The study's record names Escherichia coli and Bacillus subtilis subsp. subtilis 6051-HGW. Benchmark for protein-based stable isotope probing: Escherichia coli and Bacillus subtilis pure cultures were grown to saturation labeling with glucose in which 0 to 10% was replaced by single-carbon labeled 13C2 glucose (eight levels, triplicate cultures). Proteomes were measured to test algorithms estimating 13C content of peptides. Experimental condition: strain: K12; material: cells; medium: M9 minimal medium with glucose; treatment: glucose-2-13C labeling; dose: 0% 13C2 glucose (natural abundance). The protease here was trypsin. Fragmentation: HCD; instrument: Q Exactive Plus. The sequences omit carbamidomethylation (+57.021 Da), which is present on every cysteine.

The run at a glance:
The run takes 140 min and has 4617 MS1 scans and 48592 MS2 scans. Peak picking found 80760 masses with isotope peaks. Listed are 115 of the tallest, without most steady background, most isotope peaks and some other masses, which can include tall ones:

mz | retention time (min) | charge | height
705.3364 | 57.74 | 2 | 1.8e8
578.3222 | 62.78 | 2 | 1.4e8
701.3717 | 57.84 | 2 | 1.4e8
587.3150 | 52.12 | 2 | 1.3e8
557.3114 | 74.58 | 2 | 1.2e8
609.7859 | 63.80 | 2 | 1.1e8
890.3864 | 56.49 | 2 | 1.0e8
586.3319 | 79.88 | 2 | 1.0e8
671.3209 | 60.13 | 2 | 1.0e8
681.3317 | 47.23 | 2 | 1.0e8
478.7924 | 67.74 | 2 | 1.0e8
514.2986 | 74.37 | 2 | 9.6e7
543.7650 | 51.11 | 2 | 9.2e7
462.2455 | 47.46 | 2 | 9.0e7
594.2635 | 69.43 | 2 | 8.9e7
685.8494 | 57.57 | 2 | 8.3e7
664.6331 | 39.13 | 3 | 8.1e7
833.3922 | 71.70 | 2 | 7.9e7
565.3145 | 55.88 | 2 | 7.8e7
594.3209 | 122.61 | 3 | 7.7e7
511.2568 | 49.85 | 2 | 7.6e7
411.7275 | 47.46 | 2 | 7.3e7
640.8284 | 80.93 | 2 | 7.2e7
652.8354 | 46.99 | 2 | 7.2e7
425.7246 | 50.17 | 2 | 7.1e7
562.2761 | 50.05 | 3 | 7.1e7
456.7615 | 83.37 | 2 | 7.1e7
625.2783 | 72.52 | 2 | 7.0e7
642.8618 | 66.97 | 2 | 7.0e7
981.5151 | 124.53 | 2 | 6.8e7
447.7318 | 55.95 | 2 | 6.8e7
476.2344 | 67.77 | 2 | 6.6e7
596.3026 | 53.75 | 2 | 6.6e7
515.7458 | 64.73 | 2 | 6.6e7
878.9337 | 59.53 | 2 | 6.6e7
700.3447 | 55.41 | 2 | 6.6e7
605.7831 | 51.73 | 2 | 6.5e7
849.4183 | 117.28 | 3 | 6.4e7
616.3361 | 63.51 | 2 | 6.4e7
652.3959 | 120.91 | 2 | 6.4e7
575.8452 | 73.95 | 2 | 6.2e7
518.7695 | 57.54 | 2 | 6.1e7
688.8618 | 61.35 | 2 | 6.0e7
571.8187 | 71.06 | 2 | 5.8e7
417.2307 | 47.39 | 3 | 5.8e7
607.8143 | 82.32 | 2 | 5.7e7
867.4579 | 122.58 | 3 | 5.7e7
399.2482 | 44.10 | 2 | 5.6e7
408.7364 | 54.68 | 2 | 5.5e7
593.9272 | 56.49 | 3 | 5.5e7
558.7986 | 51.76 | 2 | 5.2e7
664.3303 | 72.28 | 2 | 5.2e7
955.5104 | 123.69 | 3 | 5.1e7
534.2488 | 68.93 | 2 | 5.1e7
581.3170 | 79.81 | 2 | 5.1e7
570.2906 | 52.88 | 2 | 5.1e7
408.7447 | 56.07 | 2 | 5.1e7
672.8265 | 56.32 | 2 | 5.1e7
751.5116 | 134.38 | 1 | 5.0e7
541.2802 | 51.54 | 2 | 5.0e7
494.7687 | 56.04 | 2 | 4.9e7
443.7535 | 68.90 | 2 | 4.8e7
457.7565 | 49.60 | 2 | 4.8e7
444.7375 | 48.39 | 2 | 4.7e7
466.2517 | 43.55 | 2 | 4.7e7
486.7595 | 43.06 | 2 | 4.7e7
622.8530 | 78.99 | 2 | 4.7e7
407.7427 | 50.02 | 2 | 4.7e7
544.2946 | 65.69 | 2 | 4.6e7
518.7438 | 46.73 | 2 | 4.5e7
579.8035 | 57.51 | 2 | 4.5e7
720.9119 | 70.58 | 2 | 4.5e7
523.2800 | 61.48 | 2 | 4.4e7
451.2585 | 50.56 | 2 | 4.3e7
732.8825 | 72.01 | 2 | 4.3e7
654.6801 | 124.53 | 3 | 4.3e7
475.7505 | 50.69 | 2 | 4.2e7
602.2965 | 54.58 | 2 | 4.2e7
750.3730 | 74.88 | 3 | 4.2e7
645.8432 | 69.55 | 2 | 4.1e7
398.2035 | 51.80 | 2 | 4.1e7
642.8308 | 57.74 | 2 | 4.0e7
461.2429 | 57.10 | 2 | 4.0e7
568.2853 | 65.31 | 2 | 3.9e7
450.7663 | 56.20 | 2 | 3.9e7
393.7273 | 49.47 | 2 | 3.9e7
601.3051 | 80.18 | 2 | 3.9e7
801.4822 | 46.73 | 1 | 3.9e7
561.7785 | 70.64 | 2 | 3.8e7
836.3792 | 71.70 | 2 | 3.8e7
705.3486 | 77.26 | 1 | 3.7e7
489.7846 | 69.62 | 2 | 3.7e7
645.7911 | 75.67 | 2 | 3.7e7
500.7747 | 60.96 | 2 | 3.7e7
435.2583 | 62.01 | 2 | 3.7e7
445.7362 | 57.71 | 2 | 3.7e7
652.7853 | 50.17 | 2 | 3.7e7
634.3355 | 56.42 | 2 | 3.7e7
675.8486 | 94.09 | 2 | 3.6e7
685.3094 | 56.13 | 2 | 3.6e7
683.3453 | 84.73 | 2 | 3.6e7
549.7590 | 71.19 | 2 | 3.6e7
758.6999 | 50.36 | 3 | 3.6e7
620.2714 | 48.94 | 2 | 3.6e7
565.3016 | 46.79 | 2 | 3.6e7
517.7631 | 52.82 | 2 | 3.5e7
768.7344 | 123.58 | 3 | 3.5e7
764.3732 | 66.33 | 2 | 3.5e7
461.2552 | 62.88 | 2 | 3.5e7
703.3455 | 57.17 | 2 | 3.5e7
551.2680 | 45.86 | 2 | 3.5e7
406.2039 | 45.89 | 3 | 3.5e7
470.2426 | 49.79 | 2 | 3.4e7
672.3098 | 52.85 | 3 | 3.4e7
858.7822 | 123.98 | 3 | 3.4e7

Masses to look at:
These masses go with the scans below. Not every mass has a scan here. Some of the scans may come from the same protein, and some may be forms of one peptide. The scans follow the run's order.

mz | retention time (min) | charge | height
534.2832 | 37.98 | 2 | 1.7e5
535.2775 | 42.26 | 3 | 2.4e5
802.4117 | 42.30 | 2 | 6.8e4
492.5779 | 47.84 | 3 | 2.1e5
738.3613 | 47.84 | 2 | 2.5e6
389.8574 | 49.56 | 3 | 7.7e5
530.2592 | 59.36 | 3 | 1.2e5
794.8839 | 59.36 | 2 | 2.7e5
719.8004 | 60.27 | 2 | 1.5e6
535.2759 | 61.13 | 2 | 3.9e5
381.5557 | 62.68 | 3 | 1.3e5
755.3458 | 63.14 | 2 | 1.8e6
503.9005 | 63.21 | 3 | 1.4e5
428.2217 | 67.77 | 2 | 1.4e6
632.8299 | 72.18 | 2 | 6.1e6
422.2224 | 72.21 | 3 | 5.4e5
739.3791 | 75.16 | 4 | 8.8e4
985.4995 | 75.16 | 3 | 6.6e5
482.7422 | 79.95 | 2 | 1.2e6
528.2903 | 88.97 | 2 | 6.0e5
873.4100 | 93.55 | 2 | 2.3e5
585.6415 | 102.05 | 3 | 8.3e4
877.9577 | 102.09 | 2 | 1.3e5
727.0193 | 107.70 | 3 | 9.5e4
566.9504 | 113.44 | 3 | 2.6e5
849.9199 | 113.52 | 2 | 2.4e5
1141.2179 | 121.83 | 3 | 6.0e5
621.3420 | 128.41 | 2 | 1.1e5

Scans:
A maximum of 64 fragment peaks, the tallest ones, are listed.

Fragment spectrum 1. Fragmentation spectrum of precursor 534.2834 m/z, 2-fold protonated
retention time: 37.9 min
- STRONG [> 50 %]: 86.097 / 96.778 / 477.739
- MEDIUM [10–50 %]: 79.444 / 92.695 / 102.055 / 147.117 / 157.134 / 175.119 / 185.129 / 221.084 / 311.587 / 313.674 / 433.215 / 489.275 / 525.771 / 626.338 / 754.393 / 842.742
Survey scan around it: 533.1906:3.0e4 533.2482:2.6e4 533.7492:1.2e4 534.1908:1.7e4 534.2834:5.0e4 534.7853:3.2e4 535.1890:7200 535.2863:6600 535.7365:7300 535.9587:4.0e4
Fragment ions: 86.097 -> imm L/I; 102.055 -> imm E; 157.134 -> a2; 175.119 -> y1; 185.129 -> b2; 313.674 -> y5^2; 433.215 -> y7-H2O^2; 477.739 -> y8^2; 489.275 -> y4; 525.771 -> p-NH3^2; 626.338 -> y5; 754.393 -> y6
Likeliest peptide: IAEQHNISR
Confidence: 99%

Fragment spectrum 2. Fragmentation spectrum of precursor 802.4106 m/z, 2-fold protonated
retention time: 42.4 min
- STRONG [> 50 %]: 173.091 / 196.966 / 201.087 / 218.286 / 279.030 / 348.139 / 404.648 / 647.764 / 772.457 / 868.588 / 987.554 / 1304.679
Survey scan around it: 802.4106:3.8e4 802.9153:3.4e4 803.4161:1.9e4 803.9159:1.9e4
Fragment ions: 173.091 -> a2; 201.087 -> b2; 772.457 -> y7; 987.554 -> y9; 1304.679 -> y12
Likeliest peptide: EAVDTTSQPVATEKK
Confidence: 90%

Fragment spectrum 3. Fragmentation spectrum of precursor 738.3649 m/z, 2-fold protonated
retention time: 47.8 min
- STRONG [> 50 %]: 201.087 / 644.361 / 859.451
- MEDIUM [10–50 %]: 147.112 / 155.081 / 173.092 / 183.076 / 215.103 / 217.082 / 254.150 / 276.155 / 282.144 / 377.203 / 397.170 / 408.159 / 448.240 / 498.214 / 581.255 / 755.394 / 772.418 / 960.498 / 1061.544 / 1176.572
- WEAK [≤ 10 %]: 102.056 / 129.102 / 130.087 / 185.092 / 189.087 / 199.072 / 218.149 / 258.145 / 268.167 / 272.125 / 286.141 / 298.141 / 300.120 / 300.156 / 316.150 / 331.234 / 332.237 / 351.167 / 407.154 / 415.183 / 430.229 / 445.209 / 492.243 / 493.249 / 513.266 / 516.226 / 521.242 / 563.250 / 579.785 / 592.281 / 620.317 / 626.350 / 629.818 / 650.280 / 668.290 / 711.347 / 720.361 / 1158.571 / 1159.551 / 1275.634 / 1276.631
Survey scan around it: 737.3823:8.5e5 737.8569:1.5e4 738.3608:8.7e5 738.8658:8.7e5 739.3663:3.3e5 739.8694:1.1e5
Relative to scan 2, this peptide measures about 128.09 Da lighter. The peaks in common include that scan's b2. Shifted by that mass: that scan's y7 to 644.361 (y6 here), y9 to 859.451 (y8 here), y12 to 1176.572 (y11 here).
Fragment ions: 102.056 -> a1; 129.102 -> y1-H2O; 130.087 -> y1-NH3; 147.112 -> y1; 173.092 -> a2; 183.076 -> b2-H2O; 189.087 -> int TS; 199.072 -> int DT-H2O; 201.087 -> b2; 215.103 -> int VD; 217.082 -> int DT; 258.145 -> y2-H2O; 268.167 -> int PVA; 276.155 -> y2; 282.144 -> b3-H2O; 286.141 -> int AVD; 298.141 -> int VDT-H2O; 300.156 -> b3; 316.150 -> int VDT; 377.203 -> y3; 397.170 -> b4-H2O; 415.183 -> b4; 430.229 -> y8^2; 448.240 -> y4; 498.214 -> b5-H2O; 516.226 -> b5; 579.785 -> y11-H2O^2; 626.350 -> y6-H2O; 644.361 -> y6; 755.394 -> y7-NH3; 772.418 -> y7; 859.451 -> y8; 960.498 -> y9; 1061.544 -> y10; 1158.571 -> y11-H2O; 1159.551 -> y11-NH3; 1176.572 -> y11; 1275.634 -> y12; 1276.631 -> y12 13C
Likeliest peptide: EAVDTTSQPVATEK
Confidence: 99%

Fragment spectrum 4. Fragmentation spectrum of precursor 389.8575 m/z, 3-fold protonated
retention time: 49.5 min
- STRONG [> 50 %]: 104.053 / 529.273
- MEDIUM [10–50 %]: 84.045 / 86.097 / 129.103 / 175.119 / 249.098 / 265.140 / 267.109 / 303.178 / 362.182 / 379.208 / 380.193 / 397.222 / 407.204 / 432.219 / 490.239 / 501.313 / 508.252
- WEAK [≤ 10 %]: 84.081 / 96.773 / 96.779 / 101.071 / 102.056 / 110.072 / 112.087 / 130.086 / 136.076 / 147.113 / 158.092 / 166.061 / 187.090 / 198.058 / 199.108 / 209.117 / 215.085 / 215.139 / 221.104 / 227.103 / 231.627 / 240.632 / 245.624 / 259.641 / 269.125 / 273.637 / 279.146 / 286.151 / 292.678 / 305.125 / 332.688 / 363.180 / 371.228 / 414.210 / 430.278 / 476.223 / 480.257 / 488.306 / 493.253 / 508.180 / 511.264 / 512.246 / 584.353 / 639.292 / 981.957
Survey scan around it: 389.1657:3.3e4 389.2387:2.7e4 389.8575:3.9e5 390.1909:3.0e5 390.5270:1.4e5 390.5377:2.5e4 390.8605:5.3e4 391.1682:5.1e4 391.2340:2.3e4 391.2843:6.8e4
Fragment ions: 84.045 -> imm E-H2O; 86.097 -> imm L/I; 101.071 -> imm Q; 102.056 -> a1; 104.053 -> imm M; 110.072 -> imm H; 112.087 -> imm R-NH3; 158.092 -> y1-NH3; 175.119 -> y1; 199.108 -> int PE-CO; 227.103 -> int PE; 245.624 -> b4-H2O^2; 249.098 -> b2-H2O; 265.140 -> y4^2; 267.109 -> b2; 286.151 -> y2-NH3; 303.178 -> y2; 362.182 -> b3-H2O; 379.208 -> int HLQ; 380.193 -> b3; 414.210 -> y3-H2O; 432.219 -> y3; 480.257 -> a4; 490.239 -> b4-H2O; 508.252 -> b4; 511.264 -> y4-H2O; 512.246 -> y4-NH3; 529.273 -> y4; 639.292 -> b5
Likeliest peptide: EHLQMPEQR
Confidence: 99%

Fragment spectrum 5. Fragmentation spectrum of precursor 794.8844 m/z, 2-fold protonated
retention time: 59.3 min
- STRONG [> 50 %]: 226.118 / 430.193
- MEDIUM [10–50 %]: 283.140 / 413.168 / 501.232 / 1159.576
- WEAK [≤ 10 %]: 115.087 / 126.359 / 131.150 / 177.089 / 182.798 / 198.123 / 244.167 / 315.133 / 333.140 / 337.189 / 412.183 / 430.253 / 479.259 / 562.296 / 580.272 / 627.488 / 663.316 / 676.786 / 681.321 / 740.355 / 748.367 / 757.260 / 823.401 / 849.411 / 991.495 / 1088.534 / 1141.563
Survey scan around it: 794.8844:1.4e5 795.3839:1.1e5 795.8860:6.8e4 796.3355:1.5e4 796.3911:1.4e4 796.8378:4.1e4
Fragment ions: 198.123 -> int PQ-CO; 226.118 -> int PQ; 283.140 -> int PQG; 315.133 -> y3-H2O; 333.140 -> y3; 337.189 -> b4; 412.183 -> y4-H2O; 413.168 -> y4-NH3; 430.193 -> y4; 501.232 -> y5; 562.296 -> b6; 580.272 -> int PAPQAD; 740.355 -> y8; 748.367 -> b8; 823.401 -> y9-H2O; 849.411 -> b9; 1088.534 -> b12; 1141.563 -> b13-H2O; 1159.576 -> b13
Likeliest peptide: PAPAPQADTPAAAPQGE
Confidence: 90%

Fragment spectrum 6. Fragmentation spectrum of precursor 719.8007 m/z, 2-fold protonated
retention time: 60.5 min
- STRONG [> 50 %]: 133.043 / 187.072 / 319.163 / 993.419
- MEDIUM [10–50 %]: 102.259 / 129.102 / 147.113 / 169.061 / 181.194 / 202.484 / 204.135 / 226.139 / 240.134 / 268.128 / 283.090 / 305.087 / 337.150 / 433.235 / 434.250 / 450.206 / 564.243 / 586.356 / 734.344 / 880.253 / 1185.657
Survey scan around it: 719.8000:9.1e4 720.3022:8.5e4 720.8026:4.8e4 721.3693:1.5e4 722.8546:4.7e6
Fragment ions: 129.102 -> y1-H2O; 133.043 -> imm C(cam); 147.113 -> y1; 169.061 -> b2-H2O; 187.072 -> b2; 204.135 -> y2; 268.128 -> b3-H2O; 319.163 -> y3; 450.206 -> y4; 564.243 -> y5; 734.344 -> y7; 993.419 -> y10
Likeliest peptide: EGVCGSDGLNMN(+0.98)GK
Confidence: 98%

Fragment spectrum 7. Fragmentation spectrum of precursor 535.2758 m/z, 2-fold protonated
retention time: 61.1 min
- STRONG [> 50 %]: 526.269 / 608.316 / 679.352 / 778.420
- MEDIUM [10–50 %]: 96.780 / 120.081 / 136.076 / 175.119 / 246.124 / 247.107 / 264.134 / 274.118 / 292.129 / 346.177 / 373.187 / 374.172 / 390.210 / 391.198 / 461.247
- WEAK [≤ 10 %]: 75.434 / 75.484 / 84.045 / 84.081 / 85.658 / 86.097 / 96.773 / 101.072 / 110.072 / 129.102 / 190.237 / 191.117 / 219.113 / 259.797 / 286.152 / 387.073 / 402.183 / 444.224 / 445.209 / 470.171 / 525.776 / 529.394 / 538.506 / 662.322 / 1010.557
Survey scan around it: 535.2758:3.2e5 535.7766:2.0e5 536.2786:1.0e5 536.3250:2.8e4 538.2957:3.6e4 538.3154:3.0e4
Fragment ions: 84.045 -> imm Q-NH3; 101.072 -> a1; 120.081 -> imm F; 136.076 -> imm Y; 175.119 -> y1; 191.117 -> int AF-CO; 219.113 -> int AF; 264.134 -> a2; 274.118 -> b2-H2O; 286.152 -> y2-NH3; 292.129 -> b2; 373.187 -> b3-H2O; 374.172 -> b3-NH3; 390.210 -> y3; 391.198 -> b3; 444.224 -> b4-H2O; 445.209 -> b4-NH3; 461.247 -> y4; 526.269 -> p-H2O^2; 608.316 -> y5; 679.352 -> y6; 778.420 -> y7
Likeliest peptide: QYVAFASQR
Confidence: 99%

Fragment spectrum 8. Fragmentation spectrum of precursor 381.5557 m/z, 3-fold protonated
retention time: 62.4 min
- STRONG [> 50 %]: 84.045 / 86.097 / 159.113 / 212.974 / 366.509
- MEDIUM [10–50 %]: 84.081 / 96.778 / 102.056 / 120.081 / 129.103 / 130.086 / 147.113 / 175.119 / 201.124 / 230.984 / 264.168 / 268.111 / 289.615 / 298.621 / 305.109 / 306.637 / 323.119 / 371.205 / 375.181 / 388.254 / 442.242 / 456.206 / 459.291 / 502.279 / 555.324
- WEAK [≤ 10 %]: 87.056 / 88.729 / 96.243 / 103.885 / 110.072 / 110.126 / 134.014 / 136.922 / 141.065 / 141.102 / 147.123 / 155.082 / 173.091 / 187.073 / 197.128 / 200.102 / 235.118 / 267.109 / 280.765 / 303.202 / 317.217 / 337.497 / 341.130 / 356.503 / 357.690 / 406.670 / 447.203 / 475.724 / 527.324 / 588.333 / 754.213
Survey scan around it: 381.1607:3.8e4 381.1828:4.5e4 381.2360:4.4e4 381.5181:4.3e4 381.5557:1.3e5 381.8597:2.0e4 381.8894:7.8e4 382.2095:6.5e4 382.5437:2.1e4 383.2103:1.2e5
Fragment ions: 84.045 -> imm E-H2O; 84.081 -> imm K-NH3; 86.097 -> imm L/I; 102.056 -> imm E; 120.081 -> b2-NH3^2; 129.103 -> y1-H2O; 130.086 -> y1-NH3; 147.113 -> y1; 159.113 -> y3^2; 200.102 -> int AAG; 317.217 -> y3; 371.205 -> b3; 388.254 -> y4; 442.242 -> b4; 459.291 -> y5; 555.324 -> b5; 588.333 -> y6
Likeliest peptide: VRDALEAAGLK
Confidence: 99%

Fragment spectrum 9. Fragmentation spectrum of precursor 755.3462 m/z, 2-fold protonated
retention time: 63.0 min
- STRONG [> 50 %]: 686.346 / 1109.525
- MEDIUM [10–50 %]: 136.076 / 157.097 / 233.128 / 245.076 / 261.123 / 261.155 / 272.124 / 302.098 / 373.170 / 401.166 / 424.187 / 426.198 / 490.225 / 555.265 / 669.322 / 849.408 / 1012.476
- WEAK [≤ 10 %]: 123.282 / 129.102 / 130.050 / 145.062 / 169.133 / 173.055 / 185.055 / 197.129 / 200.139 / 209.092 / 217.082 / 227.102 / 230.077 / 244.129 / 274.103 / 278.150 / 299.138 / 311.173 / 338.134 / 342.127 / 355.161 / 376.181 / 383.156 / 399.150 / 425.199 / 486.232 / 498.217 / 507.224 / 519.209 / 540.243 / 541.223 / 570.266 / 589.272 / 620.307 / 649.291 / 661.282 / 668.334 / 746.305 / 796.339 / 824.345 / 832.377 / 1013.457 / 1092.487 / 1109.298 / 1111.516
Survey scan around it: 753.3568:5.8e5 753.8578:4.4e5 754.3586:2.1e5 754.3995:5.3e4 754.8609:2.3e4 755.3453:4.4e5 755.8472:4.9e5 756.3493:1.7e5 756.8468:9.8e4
Fragment ions: 129.102 -> a2; 136.076 -> imm Y; 145.062 -> int GD-CO; 157.097 -> b2; 169.133 -> int PV-CO; 173.055 -> int GD; 197.129 -> int PV; 209.092 -> int EP-H2O; 217.082 -> int DE-CO; 227.102 -> int EP; 230.077 -> int ND; 233.128 -> int PY-CO; 244.129 -> a3; 245.076 -> int DE; 261.123 -> int PY; 261.155 -> y2; 272.124 -> b3; 302.098 -> int GDE; 311.173 -> int PVN; 342.127 -> int DEP; 373.170 -> a4; 376.181 -> y3; 383.156 -> b4-H2O; 399.150 -> int GDEP; 401.166 -> b4; 424.187 -> int PYY; 426.198 -> int PVND; 490.225 -> y4; 498.217 -> b5; 540.243 -> int PVNDN; 555.265 -> y9^2; 620.307 -> int PYYPV; 661.282 -> b6; 668.334 -> y6-H2O; 669.322 -> y6-NH3; 686.346 -> y6; 824.345 -> b7; 832.377 -> y7-NH3; 849.408 -> y7; 1012.476 -> y8; 1109.525 -> y9
Likeliest peptide: VGDEPYYPVNDNK
Confidence: 99%

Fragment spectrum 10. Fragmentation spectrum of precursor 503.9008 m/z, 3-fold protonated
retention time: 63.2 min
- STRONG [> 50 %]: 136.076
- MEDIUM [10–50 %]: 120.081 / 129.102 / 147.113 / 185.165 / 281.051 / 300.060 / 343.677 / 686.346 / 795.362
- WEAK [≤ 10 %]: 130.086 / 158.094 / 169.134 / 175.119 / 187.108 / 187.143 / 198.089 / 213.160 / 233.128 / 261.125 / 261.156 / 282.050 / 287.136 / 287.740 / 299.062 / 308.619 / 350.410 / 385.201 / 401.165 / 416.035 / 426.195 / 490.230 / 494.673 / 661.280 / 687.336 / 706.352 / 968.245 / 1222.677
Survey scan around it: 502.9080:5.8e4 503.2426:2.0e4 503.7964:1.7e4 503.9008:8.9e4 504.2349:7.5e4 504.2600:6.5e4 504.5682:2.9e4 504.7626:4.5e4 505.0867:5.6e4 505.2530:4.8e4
The same neutral mass as scan 9, in a different charge state and at about the same time. The peaks in common include that scan's b4, b6, y2, y4 and y6.
Fragment ions: 129.102 -> a2; 130.086 -> y1-NH3; 136.076 -> imm Y; 147.113 -> y1; 233.128 -> int PY-CO; 261.125 -> int PY; 261.156 -> y2; 343.677 -> y6^2; 401.165 -> b4; 426.195 -> int PVND; 490.230 -> y4; 661.280 -> b6; 686.346 -> y6
Likeliest peptide: VGDEPYYPVNDNK
Confidence: 99%

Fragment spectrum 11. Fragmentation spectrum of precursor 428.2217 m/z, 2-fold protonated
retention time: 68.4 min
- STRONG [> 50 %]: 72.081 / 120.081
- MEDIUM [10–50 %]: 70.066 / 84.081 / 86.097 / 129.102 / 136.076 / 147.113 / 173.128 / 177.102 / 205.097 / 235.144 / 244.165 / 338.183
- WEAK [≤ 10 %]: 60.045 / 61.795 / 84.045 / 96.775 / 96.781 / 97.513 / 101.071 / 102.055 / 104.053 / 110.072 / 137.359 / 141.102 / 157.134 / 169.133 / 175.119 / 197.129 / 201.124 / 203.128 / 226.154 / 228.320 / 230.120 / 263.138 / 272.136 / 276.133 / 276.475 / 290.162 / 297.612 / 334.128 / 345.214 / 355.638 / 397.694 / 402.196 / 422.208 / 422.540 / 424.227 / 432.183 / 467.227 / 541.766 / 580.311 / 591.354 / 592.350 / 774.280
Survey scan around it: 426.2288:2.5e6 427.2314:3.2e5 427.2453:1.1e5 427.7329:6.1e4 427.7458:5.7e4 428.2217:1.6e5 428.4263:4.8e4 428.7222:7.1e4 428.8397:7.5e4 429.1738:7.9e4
Fragment ions: 84.045 -> imm E-H2O; 86.097 -> imm L/I; 102.055 -> imm E; 120.081 -> imm F; 136.076 -> imm Y; 175.119 -> y1; 177.102 -> a2; 205.097 -> b2; 276.133 -> b3; 338.183 -> y2; 467.227 -> y3; 580.311 -> y4
Likeliest peptide: FGALEYR
Confidence: 95%

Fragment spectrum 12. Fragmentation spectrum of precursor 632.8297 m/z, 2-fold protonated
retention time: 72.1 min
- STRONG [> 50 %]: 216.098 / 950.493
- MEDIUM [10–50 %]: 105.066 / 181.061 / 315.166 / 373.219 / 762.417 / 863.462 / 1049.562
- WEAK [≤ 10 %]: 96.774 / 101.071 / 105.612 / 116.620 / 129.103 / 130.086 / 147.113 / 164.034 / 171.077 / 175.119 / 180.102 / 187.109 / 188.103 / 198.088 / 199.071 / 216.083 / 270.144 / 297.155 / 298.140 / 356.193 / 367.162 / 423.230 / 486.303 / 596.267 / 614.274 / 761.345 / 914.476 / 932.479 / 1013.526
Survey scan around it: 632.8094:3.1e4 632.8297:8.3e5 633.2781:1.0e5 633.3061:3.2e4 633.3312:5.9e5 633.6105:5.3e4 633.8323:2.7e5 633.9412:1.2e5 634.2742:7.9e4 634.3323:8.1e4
Fragment ions: 101.071 -> imm Q; 175.119 -> y1; 187.109 -> int VS; 188.103 -> a2; 198.088 -> b2-H2O; 199.071 -> b2-NH3; 216.098 -> b2; 297.155 -> b3-H2O; 298.140 -> b3-NH3; 315.166 -> b3; 356.193 -> y3-NH3; 373.219 -> y3; 423.230 -> y7-H2O^2; 486.303 -> y4; 614.274 -> b6-H2O; 761.345 -> b7-H2O; 762.417 -> y6; 863.462 -> y7; 932.479 -> y8-H2O; 950.493 -> y8; 1049.562 -> y9
Likeliest peptide: SQVSTEFIPTR
Confidence: 99%

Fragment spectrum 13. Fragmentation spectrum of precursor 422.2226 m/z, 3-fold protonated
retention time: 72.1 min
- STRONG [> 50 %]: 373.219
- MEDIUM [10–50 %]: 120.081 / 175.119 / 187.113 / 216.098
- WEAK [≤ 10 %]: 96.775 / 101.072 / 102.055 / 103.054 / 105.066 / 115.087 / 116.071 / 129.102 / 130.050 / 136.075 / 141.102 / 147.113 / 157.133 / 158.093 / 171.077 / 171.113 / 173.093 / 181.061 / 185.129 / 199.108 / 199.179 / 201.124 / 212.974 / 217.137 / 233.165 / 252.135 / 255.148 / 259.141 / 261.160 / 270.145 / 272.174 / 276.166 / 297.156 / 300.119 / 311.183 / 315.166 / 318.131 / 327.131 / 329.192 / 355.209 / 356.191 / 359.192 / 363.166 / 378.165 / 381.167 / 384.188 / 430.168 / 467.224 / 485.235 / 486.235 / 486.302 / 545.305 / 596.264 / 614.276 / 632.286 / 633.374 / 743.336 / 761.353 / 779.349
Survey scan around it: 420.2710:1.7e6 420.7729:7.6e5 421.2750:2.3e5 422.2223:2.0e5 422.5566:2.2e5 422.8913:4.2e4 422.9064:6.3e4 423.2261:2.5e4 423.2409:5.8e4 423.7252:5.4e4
The same neutral mass as scan 12, at another charge and at about the same time. The peaks in common include scan 12's b2, b3, y1, y3 and y4.
Fragment ions: 101.072 -> imm Q; 102.055 -> imm E; 120.081 -> imm F; 158.093 -> y1-NH3; 171.113 -> int PT-CO; 175.119 -> y1; 187.113 -> y3^2; 199.108 -> int PT; 216.098 -> b2; 233.165 -> int FI-CO; 259.141 -> y2-NH3; 261.160 -> int FI; 276.166 -> y2; 297.156 -> b3-H2O; 300.119 -> int STE-H2O; 315.166 -> b3; 318.131 -> int STE; 355.209 -> y3-H2O; 356.191 -> y3-NH3; 373.219 -> y3; 378.165 -> int TEF; 384.188 -> b4-H2O; 485.235 -> b5-H2O; 486.302 -> y4; 614.276 -> b6-H2O; 632.286 -> b6; 633.374 -> y5; 761.353 -> b7-H2O; 779.349 -> b7
Likeliest peptide: SQVSTEFIPTR
Confidence: 99%

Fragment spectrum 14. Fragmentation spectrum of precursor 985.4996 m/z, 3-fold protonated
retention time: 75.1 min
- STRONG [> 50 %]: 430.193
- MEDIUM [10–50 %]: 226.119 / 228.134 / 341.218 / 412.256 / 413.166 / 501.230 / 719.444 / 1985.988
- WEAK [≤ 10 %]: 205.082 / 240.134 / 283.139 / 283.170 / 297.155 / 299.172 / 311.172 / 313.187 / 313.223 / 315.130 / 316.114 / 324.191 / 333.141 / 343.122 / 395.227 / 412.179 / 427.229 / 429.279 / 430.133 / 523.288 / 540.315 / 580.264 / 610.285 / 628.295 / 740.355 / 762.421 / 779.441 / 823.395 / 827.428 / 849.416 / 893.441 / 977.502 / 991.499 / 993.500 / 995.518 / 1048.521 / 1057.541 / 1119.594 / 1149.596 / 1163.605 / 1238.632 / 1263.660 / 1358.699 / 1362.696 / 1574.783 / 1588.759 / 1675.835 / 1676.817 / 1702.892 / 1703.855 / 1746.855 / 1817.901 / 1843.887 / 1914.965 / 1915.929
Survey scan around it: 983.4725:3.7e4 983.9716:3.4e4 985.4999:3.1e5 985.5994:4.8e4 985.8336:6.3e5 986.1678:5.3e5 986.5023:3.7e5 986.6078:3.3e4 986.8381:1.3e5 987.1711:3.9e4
Compared with scan 5, the neutral mass is about 1365.72 Da heavier. The peaks in common include scan 5's y3, y4, y5 and y8.
Fragment ions: 205.082 -> y2; 226.119 -> int QP; 228.134 -> b2; 240.134 -> int PAA; 283.139 -> int PQG; 297.155 -> int AQP; 311.172 -> int PAAA; 313.187 -> int LAQ; 313.223 -> a3; 315.130 -> y3-H2O; 316.114 -> y3-NH3; 324.191 -> b3-NH3; 333.141 -> y3; 341.218 -> b3; 395.227 -> b4-NH3; 412.179 -> y4-H2O; 412.256 -> b4; 413.166 -> y4-NH3; 430.193 -> y4; 501.230 -> y5; 523.288 -> b5-NH3; 540.315 -> b5; 610.285 -> int PQADTP; 740.355 -> y8; 762.421 -> b8-NH3; 779.441 -> b8; 823.395 -> y9-H2O; 1057.541 -> b22^2; 1149.596 -> b12-H2O; 1238.632 -> b13; 1588.759 -> y17
Likeliest peptide: NLLAQPAAGTTEAKPAPAPQADTPAAAPQGE
Confidence: 90%

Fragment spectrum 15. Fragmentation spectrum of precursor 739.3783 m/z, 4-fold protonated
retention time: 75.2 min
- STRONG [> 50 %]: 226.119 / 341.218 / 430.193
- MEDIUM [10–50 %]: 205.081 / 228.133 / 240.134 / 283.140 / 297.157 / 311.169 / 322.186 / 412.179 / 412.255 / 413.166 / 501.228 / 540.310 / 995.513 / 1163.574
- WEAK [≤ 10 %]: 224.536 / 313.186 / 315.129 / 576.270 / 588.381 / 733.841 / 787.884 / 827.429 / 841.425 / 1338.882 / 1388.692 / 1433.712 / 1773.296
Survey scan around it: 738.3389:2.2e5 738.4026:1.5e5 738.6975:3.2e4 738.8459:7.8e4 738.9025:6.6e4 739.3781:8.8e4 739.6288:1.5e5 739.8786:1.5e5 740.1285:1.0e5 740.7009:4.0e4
The same neutral mass as scan 14, in a different charge state and at about the same time. The peaks in common include that scan's b2, b3, b4, b5, y2, y4 and y5.
Fragment ions: 205.081 -> y2; 226.119 -> int QP; 228.133 -> b2; 240.134 -> int PAA; 283.140 -> int PQG; 311.169 -> int PAAA; 313.186 -> int LAQ; 315.129 -> y3-H2O; 341.218 -> b3; 412.179 -> y4-H2O; 412.255 -> b4; 413.166 -> y4-NH3; 430.193 -> y4; 501.228 -> y5; 540.310 -> b5
Likeliest peptide: NLLAQPAAGTTEAKPAPAPQADTPAAAPQGE
Confidence: 60%

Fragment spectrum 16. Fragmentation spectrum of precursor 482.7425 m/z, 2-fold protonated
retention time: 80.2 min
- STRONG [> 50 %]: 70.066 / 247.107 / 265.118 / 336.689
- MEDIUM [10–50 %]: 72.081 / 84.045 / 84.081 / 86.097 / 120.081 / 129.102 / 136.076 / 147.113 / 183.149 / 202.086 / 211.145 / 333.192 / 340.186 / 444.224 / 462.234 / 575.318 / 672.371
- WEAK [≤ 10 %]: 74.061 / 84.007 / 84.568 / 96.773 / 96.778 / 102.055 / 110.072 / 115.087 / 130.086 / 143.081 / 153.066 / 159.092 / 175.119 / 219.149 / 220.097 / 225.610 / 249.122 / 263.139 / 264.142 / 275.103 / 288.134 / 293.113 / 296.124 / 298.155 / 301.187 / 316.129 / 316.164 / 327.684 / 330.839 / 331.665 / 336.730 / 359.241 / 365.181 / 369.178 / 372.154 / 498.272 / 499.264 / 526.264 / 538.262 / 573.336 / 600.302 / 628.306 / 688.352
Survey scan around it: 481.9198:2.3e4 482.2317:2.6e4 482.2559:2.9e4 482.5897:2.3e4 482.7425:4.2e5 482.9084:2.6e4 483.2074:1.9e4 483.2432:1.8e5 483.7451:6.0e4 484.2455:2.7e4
Fragment ions: 70.066 -> imm P; 84.045 -> imm E-H2O; 84.081 -> imm K-NH3; 86.097 -> imm L/I; 102.055 -> a1; 129.102 -> y1-H2O; 130.086 -> y1-NH3; 136.076 -> imm Y; 147.113 -> y1; 159.092 -> imm W; 183.149 -> int PL-CO; 211.145 -> int PL; 265.118 -> a2; 275.103 -> b2-H2O; 288.134 -> int EW-CO; 293.113 -> b2; 316.129 -> int EW; 316.164 -> y2-NH3; 327.684 -> y5-H2O^2; 333.192 -> y2; 336.689 -> y5^2; 340.186 -> int PLE; 372.154 -> b3-H2O; 444.224 -> y3-H2O; 462.234 -> y3; 526.264 -> int PLEW; 575.318 -> y4; 672.371 -> y5
Likeliest peptide: EYPLEWK
Confidence: 99%

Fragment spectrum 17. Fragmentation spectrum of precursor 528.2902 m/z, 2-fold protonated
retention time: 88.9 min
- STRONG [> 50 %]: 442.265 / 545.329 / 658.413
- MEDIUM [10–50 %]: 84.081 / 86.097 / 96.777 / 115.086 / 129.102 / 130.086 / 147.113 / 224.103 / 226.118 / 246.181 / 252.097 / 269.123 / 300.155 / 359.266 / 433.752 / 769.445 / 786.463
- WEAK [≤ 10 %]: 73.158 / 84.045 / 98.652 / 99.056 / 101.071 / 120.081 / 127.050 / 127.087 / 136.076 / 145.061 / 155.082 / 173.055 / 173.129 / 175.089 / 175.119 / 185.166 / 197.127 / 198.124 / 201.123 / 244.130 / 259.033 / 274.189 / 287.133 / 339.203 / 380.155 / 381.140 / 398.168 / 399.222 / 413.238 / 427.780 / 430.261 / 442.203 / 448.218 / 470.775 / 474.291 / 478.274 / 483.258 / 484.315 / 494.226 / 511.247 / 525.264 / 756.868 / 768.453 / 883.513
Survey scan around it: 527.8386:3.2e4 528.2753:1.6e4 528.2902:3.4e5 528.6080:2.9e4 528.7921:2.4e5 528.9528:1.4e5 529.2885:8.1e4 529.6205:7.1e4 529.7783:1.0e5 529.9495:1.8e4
Fragment ions: none
Likeliest peptide: unidentified

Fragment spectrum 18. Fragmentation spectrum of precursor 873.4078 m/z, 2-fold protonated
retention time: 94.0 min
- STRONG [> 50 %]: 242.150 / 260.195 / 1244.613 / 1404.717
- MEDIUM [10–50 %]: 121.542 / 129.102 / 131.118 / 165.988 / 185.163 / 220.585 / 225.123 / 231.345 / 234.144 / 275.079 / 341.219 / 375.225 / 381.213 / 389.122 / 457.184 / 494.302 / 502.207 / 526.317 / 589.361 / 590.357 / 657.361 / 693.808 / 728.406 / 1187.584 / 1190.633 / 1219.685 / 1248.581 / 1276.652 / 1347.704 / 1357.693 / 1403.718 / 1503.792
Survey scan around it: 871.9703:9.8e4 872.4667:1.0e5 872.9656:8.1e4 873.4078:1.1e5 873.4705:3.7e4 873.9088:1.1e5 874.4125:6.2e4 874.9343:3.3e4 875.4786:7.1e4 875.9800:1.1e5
Fragment ions: 129.102 -> y1-H2O; 234.144 -> y2; 275.079 -> b3; 381.213 -> y3; 389.122 -> b4; 494.302 -> y4; 502.207 -> b5; 657.361 -> y5; 728.406 -> y6; 1187.584 -> y11; 1244.613 -> y12; 1357.693 -> y13
Likeliest peptide: CGGNLGTDGSVAYLFSK
Confidence: 99%

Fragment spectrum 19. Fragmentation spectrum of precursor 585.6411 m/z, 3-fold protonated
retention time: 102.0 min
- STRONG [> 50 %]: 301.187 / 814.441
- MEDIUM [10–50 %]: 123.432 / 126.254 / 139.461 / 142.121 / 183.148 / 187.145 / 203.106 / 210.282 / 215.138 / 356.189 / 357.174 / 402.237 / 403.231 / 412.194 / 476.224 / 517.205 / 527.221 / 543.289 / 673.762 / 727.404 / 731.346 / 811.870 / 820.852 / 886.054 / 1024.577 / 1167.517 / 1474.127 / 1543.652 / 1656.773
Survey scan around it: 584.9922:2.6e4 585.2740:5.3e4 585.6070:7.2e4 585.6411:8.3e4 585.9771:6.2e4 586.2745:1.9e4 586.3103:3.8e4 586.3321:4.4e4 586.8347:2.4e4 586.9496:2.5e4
Fragment ions: 187.145 -> int IT-CO; 215.138 -> int IT; 301.187 -> y3; 357.174 -> b4; 517.205 -> b5; 543.289 -> y5; 727.404 -> y7; 731.346 -> b7; 814.441 -> y8; 1024.577 -> y10
Likeliest peptide: N(+0.98)GLACITPISALNQPGK
Confidence: 85%

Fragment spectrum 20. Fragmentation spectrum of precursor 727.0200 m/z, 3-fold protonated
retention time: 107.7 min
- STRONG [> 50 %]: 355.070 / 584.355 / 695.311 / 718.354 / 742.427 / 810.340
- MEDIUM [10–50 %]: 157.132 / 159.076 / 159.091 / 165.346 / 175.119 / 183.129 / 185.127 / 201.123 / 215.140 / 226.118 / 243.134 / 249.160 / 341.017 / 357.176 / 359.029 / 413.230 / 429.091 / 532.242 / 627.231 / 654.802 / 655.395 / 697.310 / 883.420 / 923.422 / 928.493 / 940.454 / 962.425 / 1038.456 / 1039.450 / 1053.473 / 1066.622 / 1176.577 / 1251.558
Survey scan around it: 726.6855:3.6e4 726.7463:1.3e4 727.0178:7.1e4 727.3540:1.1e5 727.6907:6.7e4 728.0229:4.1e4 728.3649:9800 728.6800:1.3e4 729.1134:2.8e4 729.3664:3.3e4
Fragment ions: 175.119 -> y1; 215.140 -> a2; 226.118 -> int GPA; 243.134 -> b2; 357.176 -> b3; 532.242 -> y4; 695.311 -> y5; 697.310 -> y12-NH3^2; 810.340 -> y6; 923.422 -> y7; 1038.456 -> y8; 1039.450 -> y8 13C
Likeliest peptide: LENLQAVGPAFDLDYDQNR with an M+1 precursor
Confidence: 90%

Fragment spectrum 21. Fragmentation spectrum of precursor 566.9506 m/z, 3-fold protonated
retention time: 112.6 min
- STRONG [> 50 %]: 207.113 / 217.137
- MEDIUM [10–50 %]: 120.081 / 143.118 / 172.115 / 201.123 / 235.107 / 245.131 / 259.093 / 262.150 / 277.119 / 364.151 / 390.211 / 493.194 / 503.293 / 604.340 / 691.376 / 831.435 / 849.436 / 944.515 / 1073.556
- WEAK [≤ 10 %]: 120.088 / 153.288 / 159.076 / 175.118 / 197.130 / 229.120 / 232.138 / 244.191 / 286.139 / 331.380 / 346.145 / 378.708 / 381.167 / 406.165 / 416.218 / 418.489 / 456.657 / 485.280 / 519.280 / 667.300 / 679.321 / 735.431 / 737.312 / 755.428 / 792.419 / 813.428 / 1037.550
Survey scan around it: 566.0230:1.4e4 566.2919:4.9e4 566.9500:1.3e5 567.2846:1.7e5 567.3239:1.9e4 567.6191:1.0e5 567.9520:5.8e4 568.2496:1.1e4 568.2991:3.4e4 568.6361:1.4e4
Fragment ions: 120.081 -> imm F; 159.076 -> int GT; 175.118 -> y1; 201.123 -> int LS; 207.113 -> int SF-CO; 217.137 -> a2; 235.107 -> int SF; 245.131 -> b2; 259.093 -> int EE; 262.150 -> y2; 277.119 -> int FE; 364.151 -> int SFE; 390.211 -> y3; 416.218 -> y8-H2O^2; 485.280 -> y4-H2O; 493.194 -> int SFEE; 503.293 -> y4; 604.340 -> y5; 691.376 -> y6; 737.312 -> b6; 792.419 -> y7; 831.435 -> y8-H2O; 849.436 -> y8; 944.515 -> y9-H2O; 1073.556 -> y10-H2O
Likeliest peptide: MLSFEEIGTSTLQSR
Confidence: 99%

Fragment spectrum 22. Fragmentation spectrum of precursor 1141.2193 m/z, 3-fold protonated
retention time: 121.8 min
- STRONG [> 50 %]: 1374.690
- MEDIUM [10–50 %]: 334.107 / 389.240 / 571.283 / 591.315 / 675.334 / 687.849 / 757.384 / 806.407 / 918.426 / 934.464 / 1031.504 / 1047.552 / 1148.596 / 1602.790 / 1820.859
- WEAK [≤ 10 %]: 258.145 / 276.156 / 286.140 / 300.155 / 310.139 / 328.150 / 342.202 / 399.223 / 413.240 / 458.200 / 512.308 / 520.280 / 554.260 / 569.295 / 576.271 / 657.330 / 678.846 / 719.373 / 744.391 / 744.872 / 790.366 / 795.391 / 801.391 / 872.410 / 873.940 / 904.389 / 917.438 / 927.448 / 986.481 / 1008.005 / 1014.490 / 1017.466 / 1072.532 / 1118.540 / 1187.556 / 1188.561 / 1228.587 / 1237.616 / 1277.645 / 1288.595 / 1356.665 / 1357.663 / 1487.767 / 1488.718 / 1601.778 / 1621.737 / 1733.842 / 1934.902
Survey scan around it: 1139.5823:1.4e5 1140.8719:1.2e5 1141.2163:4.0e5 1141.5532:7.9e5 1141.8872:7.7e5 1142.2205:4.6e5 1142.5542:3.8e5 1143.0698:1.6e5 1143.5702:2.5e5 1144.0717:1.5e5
Fragment ions: 258.145 -> y2-H2O; 276.156 -> y2; 310.139 -> int PET-H2O; 328.150 -> int PET; 334.107 -> int SMD; 389.240 -> y3; 458.200 -> int SQQN; 520.280 -> y4; 569.295 -> int PETLQ; 576.271 -> b5; 591.315 -> y5; 657.330 -> b6-H2O; 675.334 -> b6; 678.846 -> y12-H2O^2; 687.849 -> y12^2; 719.373 -> y6; 744.391 -> y13^2; 790.366 -> b7; 806.407 -> y7; 917.438 -> y8-NH3; 918.426 -> b8; 934.464 -> y8; 1014.490 -> b9-NH3; 1031.504 -> b9; 1047.552 -> y9; 1118.540 -> b10; 1148.596 -> y10; 1187.556 -> y21-NH3^2; 1228.587 -> b11-H2O; 1277.645 -> y11; 1357.663 -> y12-NH3; 1374.690 -> y12; 1487.767 -> y13; 1488.718 -> b13; 1601.778 -> b14; 1602.790 -> y14; 1733.842 -> y15; 1820.859 -> y16; 1934.902 -> b17
Likeliest peptide: AFLDEVDQLSQQNISMDLPETLQSQAMLEK
Confidence: 99%

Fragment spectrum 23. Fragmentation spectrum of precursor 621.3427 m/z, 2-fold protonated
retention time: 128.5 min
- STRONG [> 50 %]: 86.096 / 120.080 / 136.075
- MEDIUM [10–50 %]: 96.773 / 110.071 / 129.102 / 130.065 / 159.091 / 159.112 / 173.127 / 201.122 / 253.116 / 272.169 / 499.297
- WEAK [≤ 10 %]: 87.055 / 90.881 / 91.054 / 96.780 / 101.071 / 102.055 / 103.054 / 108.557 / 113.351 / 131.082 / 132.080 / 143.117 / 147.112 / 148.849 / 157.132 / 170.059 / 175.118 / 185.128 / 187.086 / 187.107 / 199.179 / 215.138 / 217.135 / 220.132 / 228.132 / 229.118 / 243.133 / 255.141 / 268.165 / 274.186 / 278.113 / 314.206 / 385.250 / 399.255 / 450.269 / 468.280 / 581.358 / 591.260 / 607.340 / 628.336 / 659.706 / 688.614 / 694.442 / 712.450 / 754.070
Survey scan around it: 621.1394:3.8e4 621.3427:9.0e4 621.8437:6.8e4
Fragment ions: 86.096 -> imm L/I; 87.055 -> imm N; 120.080 -> imm F; 136.075 -> imm Y; 157.132 -> int IA-CO; 173.127 -> a2; 185.128 -> int IA; 201.122 -> b2; 215.138 -> int TL; 228.132 -> int LN; 253.116 -> y2; 278.113 -> int NY; 314.206 -> b3; 385.250 -> b4; 399.255 -> int IATL; 468.280 -> b5-H2O; 581.358 -> b6-H2O; 694.442 -> b7-H2O; 712.450 -> b7
Likeliest peptide: TVIATLLNYFS
Confidence: 98%

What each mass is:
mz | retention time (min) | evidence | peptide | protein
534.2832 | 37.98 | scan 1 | IAEQHNISR | wzzE
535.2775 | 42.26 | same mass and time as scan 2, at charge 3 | EAVDTTSQPVATEKK | hemX
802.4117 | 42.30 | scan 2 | EAVDTTSQPVATEKK | hemX
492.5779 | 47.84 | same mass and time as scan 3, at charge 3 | EAVDTTSQPVATEK | hemX
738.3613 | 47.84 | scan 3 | EAVDTTSQPVATEK | hemX
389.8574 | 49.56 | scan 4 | EHLQMPEQR | sdhB
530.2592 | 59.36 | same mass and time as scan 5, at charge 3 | PAPAPQADTPAAAPQGE | hemX
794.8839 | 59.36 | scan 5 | PAPAPQADTPAAAPQGE | hemX
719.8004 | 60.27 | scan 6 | EGVCGSDGLNMN(+0.98)GK | sdhB
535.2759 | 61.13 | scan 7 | QYVAFASQR | wzzE
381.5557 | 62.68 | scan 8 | VRDALEAAGLK | yebC
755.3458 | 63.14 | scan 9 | VGDEPYYPVNDNK | glf
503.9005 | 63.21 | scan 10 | VGDEPYYPVNDNK | glf
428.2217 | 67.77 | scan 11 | FGALEYR | glf
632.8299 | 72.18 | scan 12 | SQVSTEFIPTR | moaB
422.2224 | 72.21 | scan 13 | SQVSTEFIPTR | moaB
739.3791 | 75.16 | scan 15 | NLLAQPAAGTTEAKPAPAPQADTPAAAPQGE (uncertain) | hemX, if the peptide is right
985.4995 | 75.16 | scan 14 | NLLAQPAAGTTEAKPAPAPQADTPAAAPQGE | hemX
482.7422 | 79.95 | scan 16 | EYPLEWK | glf
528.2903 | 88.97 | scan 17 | unknown | -
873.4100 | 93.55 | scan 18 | CGGNLGTDGSVAYLFSK | yebC
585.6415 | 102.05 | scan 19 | N(+0.98)GLACITPISALNQPGK | sdhB
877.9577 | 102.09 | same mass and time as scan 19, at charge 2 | N(+0.98)GLACITPISALNQPGK | sdhB
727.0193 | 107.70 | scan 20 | LENLQAVGPAFDLDYDQNR with an M+1 precursor | wzzE
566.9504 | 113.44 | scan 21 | MLSFEEIGTSTLQSR | moaB
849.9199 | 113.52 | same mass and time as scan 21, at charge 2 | MLSFEEIGTSTLQSR | moaB
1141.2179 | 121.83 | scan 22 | AFLDEVDQLSQQNISMDLPETLQSQAMLEK | hemX
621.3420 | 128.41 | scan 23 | TVIATLLNYFS | wecE

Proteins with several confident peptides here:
- Scans 1, 7 and 20: 3 peptides of ECA polysaccharide chain length modulation protein (wzzE, P0AG01). These scans cover residues 177-185, 233-241 and 268-286 of its 348 residues.
- Scans 2, 3, 5, 14 and 22: 5 peptides of Protein HemX (hemX, P09127). These scans cover residues 16-30, 326-355 and 363-393 of its 393 residues. Scan 15 may belong here too.
- Scans 4, 6 and 19: 3 peptides of Succinate dehydrogenase iron-sulfur subunit (sdhB, P07014). These scans cover residues 57-87 and 132-140 of its 238 residues.
- Scans 8 and 18: 2 peptides of Probable transcriptional regulatory protein YebC (yebC, P67176). These scans cover residues 120-136 and 182-192 of its 246 residues.
- Scans 9, 10, 11 and 16: 3 peptides of UDP-galactopyranose mutase (glf, P37747). These scans cover residues 241-247 and 298-317 of its 367 residues.
- Scans 12, 13 and 21: 2 peptides of Molybdenum cofactor biosynthesis protein B (moaB, P0AF00). These scans cover residues 2-12 and 108-122 of its 170 residues.